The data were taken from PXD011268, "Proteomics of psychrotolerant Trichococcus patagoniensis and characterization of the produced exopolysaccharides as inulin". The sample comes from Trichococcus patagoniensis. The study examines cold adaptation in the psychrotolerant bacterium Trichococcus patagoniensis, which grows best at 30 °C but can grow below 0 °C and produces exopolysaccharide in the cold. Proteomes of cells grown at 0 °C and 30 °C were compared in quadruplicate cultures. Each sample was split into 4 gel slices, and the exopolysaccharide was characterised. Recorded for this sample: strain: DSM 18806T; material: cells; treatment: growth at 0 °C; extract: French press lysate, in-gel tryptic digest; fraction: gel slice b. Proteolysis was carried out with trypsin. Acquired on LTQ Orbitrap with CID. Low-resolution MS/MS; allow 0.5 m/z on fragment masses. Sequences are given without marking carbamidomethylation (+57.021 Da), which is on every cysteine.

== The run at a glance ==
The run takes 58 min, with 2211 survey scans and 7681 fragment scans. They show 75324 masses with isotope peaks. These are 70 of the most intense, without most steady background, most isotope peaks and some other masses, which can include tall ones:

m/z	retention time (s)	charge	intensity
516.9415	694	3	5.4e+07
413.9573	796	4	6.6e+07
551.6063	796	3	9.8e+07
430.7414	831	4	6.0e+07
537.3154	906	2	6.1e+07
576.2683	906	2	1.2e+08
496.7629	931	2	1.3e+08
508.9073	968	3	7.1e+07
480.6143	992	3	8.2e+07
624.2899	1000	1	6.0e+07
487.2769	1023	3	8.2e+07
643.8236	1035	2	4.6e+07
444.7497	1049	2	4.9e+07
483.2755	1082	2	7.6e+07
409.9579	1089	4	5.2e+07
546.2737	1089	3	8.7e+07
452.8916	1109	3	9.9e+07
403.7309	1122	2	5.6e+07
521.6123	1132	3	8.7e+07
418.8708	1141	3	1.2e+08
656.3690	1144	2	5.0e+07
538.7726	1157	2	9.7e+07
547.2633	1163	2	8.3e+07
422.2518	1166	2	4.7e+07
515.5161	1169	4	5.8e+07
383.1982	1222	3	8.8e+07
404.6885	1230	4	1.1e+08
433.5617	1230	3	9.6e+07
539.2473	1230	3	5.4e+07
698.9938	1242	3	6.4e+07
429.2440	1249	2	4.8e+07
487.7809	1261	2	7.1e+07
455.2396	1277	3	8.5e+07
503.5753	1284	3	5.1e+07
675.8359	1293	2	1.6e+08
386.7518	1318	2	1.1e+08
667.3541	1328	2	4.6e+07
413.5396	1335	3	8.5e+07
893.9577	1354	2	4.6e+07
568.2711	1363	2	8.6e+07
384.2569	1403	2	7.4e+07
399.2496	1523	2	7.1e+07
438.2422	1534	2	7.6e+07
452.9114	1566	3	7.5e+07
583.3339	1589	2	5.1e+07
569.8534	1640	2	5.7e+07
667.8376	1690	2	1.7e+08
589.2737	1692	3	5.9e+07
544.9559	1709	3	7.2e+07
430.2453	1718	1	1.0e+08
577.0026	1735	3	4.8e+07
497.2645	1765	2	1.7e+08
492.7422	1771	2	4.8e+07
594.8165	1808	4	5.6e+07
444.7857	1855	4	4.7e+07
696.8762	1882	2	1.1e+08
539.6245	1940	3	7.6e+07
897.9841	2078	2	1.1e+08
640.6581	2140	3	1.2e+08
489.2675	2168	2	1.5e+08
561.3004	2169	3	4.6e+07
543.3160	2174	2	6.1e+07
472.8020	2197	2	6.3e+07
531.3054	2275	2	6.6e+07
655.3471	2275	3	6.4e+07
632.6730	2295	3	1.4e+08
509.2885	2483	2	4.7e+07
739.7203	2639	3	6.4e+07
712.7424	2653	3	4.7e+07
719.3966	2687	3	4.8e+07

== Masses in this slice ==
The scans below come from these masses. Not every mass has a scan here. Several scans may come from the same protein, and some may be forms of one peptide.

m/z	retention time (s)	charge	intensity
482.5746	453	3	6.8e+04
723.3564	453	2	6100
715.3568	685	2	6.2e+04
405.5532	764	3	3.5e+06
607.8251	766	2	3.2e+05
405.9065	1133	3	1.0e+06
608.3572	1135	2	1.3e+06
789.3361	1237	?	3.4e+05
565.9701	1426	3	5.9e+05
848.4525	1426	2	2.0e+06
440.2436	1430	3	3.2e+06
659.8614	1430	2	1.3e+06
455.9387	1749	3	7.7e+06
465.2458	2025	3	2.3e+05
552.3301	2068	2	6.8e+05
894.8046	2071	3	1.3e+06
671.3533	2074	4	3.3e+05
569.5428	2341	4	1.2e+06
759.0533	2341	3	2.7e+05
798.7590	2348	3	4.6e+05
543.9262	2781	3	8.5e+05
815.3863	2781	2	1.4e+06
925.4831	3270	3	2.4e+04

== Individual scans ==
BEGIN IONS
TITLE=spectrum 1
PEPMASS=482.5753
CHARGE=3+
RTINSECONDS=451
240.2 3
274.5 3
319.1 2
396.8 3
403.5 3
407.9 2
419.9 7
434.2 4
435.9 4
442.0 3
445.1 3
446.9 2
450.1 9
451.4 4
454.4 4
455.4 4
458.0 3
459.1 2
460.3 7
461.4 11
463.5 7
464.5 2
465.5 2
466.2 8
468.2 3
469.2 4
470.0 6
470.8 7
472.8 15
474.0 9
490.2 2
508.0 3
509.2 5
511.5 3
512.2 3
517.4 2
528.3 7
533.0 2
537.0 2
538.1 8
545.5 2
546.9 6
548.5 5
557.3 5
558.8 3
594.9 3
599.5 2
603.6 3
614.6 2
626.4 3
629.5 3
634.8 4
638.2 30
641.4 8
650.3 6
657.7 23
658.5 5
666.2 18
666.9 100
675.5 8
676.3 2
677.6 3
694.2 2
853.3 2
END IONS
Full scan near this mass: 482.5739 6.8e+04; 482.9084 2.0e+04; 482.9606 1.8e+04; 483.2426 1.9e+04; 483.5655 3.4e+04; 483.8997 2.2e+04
Peaks accounted for:
y3	319.1
b8^2	450.1
y9^2	538.1
y11^2	638.2
b12-18^2	641.4
y12^2	666.9
Peptide call: IGSIHDKM[+15.9949]DNTAK, 99%

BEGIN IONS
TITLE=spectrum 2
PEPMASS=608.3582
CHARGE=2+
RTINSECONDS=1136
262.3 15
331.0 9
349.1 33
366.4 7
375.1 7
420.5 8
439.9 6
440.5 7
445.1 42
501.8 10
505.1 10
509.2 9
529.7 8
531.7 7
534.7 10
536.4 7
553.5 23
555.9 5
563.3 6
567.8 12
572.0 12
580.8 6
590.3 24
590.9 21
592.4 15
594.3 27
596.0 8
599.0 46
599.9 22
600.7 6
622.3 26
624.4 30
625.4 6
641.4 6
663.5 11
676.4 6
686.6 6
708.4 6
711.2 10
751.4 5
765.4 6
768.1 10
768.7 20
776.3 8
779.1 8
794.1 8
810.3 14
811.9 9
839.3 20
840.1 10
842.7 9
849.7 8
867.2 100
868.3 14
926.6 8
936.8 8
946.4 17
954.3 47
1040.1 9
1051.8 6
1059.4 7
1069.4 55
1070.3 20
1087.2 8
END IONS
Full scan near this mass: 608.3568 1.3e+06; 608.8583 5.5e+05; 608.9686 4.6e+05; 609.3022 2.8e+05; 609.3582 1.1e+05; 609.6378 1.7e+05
Peaks accounted for:
y2	262.3
y3	349.1
b4	440.5
y5	505.1
b5-17	536.4
b5	553.5
y6	592.4
precursor-18^2	599.0
b6	624.4
b6 isotope	625.4
y7	663.5
b8-17	751.4
y8	776.3
b9	867.2
b9 isotope	868.3
a10	926.6
y10	946.4
b10	954.3
b11-18	1051.8
b11	1069.4
b11 isotope	1070.3
Peptide call: RLAVIASGVSDK, 99%

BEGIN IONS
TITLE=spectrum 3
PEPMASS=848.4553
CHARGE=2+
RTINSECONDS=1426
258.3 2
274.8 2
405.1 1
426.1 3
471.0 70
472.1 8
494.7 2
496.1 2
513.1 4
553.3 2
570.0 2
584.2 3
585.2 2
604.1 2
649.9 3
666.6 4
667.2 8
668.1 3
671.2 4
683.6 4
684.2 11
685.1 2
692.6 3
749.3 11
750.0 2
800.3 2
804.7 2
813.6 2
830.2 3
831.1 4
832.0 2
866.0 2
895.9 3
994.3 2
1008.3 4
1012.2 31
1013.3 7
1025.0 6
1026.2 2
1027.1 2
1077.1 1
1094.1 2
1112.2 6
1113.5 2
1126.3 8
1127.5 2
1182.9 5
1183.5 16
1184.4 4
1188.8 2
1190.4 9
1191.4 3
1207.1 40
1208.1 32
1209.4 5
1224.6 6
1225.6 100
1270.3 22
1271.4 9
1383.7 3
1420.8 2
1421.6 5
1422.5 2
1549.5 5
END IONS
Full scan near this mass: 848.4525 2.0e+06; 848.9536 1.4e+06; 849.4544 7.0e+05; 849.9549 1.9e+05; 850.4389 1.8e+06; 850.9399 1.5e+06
Peaks accounted for:
b4	426.1
y4	471.0
y4 isotope	472.1
b5-17	496.1
b5	513.1
b6-17	553.3
b6	570.0
y5	584.2
y5 isotope	585.2
b7-17	667.2
b7-17 isotope	668.1
y6	671.2
b7	684.2
b7 isotope	685.1
y14^2	749.3
y7	800.3
y9-18	994.3
b10-17	1008.3
y9	1012.2
y9 isotope	1013.3
b11	1112.2
y10	1126.3
y10 isotope	1127.5
y11	1183.5
y11 isotope	1184.4
b12	1225.6
y12	1270.3
y12 isotope	1271.4
y13	1383.7
b14	1421.6
b14 isotope	1422.5
b15	1549.5
Peptide call: VVNISGNPDESIPVQK, 99%

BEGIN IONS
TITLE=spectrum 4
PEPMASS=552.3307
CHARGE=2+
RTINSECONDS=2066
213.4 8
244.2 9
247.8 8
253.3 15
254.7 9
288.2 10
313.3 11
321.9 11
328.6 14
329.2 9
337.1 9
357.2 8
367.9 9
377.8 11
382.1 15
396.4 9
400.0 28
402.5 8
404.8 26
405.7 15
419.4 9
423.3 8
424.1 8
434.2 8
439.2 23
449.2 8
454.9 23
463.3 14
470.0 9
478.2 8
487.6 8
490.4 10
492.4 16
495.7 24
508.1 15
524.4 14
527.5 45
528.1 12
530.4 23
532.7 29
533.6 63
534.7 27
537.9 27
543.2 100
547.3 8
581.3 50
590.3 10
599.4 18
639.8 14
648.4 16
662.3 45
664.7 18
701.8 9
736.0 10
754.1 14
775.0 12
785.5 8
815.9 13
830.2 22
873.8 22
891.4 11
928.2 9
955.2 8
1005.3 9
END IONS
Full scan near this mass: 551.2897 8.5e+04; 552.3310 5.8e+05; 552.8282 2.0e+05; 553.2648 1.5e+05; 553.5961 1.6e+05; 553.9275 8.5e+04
Peaks accounted for: no assignments
Peptide call: no confident match

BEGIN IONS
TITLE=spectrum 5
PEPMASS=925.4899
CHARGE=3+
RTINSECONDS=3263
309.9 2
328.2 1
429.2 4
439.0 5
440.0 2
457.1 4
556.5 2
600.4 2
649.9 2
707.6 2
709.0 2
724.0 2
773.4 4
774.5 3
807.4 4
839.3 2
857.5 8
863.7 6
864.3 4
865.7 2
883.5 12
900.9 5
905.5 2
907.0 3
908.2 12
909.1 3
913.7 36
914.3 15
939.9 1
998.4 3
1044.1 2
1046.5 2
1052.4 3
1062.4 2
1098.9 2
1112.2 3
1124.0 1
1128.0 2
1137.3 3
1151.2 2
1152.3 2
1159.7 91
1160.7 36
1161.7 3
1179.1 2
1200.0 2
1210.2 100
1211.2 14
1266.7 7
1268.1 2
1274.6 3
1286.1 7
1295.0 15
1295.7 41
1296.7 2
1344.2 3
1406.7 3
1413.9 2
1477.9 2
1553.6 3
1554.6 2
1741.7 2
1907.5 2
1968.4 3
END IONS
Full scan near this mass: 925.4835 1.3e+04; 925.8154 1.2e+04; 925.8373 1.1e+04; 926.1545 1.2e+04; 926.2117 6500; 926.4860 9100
Peaks accounted for:
a5	429.2
b5	457.1
y20^3	807.4
a9	883.5
y19^2	1159.7
y20^2	1210.2
y21^2	1266.7
y22-18^2	1286.1
y22^2	1295.0
Peptide call: GQGLTPEDIYFDELKGVEYVFVKK, 90%

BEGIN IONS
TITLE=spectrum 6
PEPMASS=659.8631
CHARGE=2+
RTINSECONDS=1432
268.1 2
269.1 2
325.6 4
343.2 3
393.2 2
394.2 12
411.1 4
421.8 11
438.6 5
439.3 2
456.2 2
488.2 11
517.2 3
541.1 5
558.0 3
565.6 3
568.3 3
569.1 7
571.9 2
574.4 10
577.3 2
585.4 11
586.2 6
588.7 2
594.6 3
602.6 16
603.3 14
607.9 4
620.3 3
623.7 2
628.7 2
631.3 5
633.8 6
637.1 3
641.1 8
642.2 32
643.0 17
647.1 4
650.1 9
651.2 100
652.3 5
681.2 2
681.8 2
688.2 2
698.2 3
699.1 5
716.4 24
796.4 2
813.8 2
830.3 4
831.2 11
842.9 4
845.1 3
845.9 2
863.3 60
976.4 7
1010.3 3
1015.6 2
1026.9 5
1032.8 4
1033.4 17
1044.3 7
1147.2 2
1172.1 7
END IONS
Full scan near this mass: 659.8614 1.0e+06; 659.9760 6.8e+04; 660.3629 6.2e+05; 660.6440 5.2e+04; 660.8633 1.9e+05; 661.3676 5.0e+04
Peaks accounted for:
b3-18	268.1
b5	456.2
y4	488.2
y10^2	574.4
y11^2	602.6
y5 or b6	603.3
y6 or b7	716.4
b8	831.2
y7	863.3
y8	976.4
y9	1033.4
b10	1044.3
Peptide call: NGNGLFIDNVKK, 99%

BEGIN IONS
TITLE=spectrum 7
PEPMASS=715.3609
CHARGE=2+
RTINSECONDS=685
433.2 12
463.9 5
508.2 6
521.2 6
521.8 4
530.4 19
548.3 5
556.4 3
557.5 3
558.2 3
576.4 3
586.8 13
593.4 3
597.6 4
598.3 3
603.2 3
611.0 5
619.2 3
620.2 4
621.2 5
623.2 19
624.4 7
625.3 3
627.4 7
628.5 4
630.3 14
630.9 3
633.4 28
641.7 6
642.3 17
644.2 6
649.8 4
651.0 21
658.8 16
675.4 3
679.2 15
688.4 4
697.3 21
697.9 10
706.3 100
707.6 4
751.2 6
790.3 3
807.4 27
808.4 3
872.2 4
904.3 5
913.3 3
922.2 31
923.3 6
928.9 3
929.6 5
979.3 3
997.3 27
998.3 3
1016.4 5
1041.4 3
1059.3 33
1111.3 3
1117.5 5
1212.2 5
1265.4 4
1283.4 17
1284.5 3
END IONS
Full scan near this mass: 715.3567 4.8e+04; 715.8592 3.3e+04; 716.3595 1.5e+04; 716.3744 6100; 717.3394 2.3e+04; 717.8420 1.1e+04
Relative to scan 1, this peptide measures about 16.00 Da lighter. Shifted by that mass, divided by the ion's charge: scan 1's y9^2 to 530.4, y11^2 to 630.3, y12^2 to 658.8.
Peaks accounted for:
y4	433.2
b5	508.2
y9^2	530.4
y10^2	586.8
b6	623.2
b6 isotope	624.4
y11^2	630.3
b12^2	642.3
y12^2	658.8
y6	679.2
precursor-18^2	706.3
b7	751.2
y7-17	790.3
y7	807.4
y7 isotope	808.4
y8-18	904.3
y8	922.2
y8 isotope	923.3
b9-18	979.3
b9	997.3
b9 isotope	998.3
y9-18	1041.4
y9	1059.3
b12-18	1265.4
b12	1283.4
b12 isotope	1284.5
Peptide call: IGSIHDKMDNTAK, 99%

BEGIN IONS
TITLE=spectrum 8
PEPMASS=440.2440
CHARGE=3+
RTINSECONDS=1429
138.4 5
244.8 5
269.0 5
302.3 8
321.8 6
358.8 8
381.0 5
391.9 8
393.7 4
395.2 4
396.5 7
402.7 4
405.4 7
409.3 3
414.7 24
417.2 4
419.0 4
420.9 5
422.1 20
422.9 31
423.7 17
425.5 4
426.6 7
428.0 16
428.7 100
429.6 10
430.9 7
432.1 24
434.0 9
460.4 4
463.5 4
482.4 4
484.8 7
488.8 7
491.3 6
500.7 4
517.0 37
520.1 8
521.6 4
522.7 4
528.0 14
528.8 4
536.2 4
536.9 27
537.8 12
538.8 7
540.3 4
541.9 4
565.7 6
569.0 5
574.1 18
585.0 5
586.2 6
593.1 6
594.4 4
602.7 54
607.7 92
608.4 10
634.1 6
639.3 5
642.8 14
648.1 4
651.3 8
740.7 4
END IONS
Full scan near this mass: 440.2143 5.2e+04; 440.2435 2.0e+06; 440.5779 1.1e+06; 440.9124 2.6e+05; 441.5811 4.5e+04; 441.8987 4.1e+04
Peaks accounted for:
y6^2 or b7^2	358.8
y7^2	432.1
y8^2	488.8
y9^2	517.0
y11^2	602.7
Peptide call: NGNGLFIDNVKK, 99%

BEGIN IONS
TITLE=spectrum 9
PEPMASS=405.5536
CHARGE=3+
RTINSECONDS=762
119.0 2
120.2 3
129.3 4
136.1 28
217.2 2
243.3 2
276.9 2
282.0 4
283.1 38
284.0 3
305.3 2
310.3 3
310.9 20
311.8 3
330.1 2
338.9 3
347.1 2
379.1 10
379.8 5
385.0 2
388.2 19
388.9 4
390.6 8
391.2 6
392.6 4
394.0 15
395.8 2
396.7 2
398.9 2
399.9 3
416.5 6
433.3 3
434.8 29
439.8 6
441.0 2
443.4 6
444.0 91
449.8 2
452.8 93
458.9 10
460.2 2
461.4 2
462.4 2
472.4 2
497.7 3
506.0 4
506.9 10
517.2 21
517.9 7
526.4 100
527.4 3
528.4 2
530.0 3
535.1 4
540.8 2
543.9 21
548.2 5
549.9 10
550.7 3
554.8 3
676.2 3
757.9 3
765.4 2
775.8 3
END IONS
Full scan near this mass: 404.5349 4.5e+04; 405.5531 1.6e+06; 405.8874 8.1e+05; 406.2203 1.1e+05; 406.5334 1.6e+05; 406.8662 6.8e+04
Peaks accounted for:
Y immonium	136.1
a2	283.1
b2	310.9
y7-18^2	379.1
y7^2	388.2
b3	439.8
b3 isotope	441.0
y8^2	452.8
y9-18^2	517.2
y9^2	526.4
y5	548.2
y6	676.2
Peptide call: YFEVKDKTGK, 99%

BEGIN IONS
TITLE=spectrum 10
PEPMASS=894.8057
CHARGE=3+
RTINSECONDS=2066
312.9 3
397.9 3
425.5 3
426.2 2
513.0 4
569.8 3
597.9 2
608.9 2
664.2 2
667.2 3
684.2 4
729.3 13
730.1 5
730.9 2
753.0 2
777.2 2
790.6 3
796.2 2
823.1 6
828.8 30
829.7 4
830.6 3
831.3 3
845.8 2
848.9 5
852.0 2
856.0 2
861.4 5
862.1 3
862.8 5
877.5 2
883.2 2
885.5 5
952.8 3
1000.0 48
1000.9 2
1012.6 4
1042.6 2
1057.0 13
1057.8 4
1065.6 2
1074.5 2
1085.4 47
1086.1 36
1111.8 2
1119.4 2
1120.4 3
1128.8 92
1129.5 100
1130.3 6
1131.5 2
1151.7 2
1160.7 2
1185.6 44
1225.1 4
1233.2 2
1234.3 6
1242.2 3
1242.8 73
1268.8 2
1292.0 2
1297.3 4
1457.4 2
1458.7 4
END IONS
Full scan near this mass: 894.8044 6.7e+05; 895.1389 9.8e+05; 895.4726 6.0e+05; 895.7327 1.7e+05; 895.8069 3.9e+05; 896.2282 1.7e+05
Peaks accounted for:
y6	664.2
b7	684.2
y13^2	729.3
y23^3	828.8
y18^2	1000.0
y19^2	1057.0
b20^2	1074.5
y20^2	1085.4
y21^2	1129.5
y22^2	1185.6
y23^2	1242.8
Peptide call: VVNISGNPDESIPVQKDLLETASEK, 99%

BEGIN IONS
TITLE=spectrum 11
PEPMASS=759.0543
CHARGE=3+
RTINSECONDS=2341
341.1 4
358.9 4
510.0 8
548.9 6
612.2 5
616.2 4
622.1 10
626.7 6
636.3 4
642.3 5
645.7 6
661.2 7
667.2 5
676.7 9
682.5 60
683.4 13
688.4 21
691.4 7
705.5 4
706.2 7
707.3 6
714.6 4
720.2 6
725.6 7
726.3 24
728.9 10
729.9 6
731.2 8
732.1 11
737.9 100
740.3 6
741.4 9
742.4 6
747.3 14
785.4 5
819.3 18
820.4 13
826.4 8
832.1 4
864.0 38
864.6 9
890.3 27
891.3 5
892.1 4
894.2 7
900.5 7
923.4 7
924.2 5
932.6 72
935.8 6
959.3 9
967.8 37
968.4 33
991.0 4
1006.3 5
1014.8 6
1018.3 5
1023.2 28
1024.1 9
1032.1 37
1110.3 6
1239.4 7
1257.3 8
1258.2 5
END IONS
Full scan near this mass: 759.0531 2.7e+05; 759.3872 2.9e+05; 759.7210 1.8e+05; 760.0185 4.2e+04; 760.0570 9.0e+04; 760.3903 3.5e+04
Peaks accounted for:
y16^3	622.1
y11^2	626.7
b6	636.3
y18^3 or y6-18	688.4
y12^2	691.4
y6	706.2
y19^3	726.3
b13^2	728.9
b7-18 or y13-17^2	747.3
b14^2	785.4
y7	819.3
y15^2	864.0
y8	890.3
y8 isotope	891.3
b8	894.2
y16^2	932.6
y17^2	967.8
y9	1018.3
b9 or y18-18^2	1023.2
y18^2	1032.1
b10	1110.3
b11-18	1239.4
Peptide call: VLQAHSEEESFKAIM[+15.9949]EALAR, 99%

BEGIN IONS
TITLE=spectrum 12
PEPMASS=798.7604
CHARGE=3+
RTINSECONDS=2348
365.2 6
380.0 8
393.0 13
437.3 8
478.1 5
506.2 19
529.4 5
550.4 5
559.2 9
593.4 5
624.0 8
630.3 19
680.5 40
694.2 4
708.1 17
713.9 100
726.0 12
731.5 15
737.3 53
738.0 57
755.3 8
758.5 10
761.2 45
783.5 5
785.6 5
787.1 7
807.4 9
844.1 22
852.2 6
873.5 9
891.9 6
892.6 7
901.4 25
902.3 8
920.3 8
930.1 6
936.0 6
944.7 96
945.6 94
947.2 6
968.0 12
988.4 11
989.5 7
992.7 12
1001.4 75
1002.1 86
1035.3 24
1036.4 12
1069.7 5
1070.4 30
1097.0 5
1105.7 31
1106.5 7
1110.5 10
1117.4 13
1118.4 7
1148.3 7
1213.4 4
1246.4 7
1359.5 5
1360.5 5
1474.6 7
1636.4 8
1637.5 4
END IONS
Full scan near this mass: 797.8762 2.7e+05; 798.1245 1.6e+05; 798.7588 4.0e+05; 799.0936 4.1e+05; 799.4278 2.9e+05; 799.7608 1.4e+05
Peaks accounted for:
y6^2	380.0
b4	393.0
y7^2	437.3
a5	478.1
b5	506.2
y4	529.4
y9^2	559.2
b6	593.4
y10^2	624.0
y11^2	680.5
b7	708.1
y18^3	713.9
y19^3	737.3
y12^2	738.0
y6	758.5
b14^2 or y20^3	761.2
b8	807.4
y14^2	844.1
y7	873.5
y15^2	901.4
b9	920.3
y16-18^2	936.0
y16^2	944.7
y8	988.4
y8 isotope	989.5
y17-18^2 or y17-17^2	992.7
y17^2	1001.4
b10	1035.3
b10 isotope	1036.4
y18^2	1070.4
y19^2	1105.7
b20^2	1110.5
y9	1117.4
y9 isotope	1118.4
b11	1148.3
y10	1246.4
y11	1359.5
y11 isotope	1360.5
y12	1474.6
Peptide call: IAAHLSDVLDLEEDDKTQLLR, 99%

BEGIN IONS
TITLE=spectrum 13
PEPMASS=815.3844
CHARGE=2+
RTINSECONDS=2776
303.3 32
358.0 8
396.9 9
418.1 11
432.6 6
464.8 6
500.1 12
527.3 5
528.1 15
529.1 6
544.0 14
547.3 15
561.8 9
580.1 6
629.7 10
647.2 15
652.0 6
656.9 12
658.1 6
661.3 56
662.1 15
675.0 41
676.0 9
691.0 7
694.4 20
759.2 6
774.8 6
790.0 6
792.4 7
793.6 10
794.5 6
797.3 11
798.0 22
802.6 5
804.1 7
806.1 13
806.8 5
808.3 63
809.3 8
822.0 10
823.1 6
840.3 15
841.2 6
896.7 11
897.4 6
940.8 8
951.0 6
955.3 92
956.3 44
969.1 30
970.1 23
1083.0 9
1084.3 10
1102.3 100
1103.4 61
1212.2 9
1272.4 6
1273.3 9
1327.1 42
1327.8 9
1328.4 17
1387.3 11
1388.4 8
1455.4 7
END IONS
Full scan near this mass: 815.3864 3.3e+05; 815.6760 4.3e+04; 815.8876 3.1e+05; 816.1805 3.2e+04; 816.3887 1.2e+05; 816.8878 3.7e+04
Peaks accounted for:
y2	303.3
b3	358.0
b4-18	396.9
y3	418.1
a5	500.1
b5	528.1
y4	547.3
a6	647.2
y5	661.3
y5 isotope	662.1
b6	675.0
b6 isotope	676.0
y11^2	694.4
b7-18	804.1
precursor-18^2	806.1
y6	808.3
y6 isotope	809.3
b7	822.0
b7 isotope	823.1
y7	955.3
y7 isotope	956.3
b8	969.1
b8 isotope	970.1
y8-18	1084.3
y8	1102.3
y8 isotope	1103.4
y10	1272.4
y11	1387.3
y11 isotope	1388.4
b12	1455.4
Peptide call: LEDGLFFFNEDQR, 99%

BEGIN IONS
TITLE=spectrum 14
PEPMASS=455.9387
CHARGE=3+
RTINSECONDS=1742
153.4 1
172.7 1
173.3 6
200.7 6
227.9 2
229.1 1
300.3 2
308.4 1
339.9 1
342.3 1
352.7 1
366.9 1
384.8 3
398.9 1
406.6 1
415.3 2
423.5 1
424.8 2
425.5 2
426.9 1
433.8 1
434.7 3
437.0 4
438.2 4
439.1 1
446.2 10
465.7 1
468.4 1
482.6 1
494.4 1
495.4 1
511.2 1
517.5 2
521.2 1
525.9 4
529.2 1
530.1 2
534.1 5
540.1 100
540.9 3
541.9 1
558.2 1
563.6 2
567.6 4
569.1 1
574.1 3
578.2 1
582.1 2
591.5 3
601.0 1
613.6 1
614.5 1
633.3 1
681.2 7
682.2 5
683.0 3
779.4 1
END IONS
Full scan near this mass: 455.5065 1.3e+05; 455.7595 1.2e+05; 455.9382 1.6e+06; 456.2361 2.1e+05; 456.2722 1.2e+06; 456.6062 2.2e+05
Peaks accounted for: no assignments
Peptide call: unidentified

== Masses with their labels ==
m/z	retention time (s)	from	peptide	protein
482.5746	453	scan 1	IGSIHDKM[+15.9949]DNTAK	glyS
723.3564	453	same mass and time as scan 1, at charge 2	IGSIHDKM[+15.9949]DNTAK	glyS
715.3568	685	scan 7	IGSIHDKMDNTAK	glyS
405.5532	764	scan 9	YFEVKDKTGK	glyS
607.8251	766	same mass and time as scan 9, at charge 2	YFEVKDKTGK	glyS
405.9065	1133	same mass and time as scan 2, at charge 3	RLAVIASGVSDK	glyS
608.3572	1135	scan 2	RLAVIASGVSDK	glyS
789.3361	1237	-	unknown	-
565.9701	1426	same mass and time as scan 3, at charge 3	VVNISGNPDESIPVQK	glyS
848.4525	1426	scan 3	VVNISGNPDESIPVQK	glyS
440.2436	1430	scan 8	NGNGLFIDNVKK	glyS
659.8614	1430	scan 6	NGNGLFIDNVKK	glyS
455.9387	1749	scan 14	unknown	-
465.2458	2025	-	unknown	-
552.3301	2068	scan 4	unknown	-
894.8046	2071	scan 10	VVNISGNPDESIPVQKDLLETASEK	glyS
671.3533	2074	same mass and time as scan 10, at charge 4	VVNISGNPDESIPVQKDLLETASEK	glyS
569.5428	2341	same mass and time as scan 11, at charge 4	VLQAHSEEESFKAIM[+15.9949]EALAR	glyS
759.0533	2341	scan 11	VLQAHSEEESFKAIM[+15.9949]EALAR	glyS
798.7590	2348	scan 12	IAAHLSDVLDLEEDDKTQLLR	glyS
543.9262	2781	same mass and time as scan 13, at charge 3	LEDGLFFFNEDQR	glyS
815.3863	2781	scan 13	LEDGLFFFNEDQR	glyS
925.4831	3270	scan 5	GQGLTPEDIYFDELKGVEYVFVKK	glyS

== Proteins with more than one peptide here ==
- Scans 1, 2, 3, 5, 6, 7, 8, 9, 10, 11, 12 and 13: 10 peptides of Glycine--tRNA ligase beta subunit (glyS, A0A2T5IKB5). These scans cover residues 52-63, 96-119, 283-292, 302-313, 323-335, 354-387 and 568-612 of its 687 residues.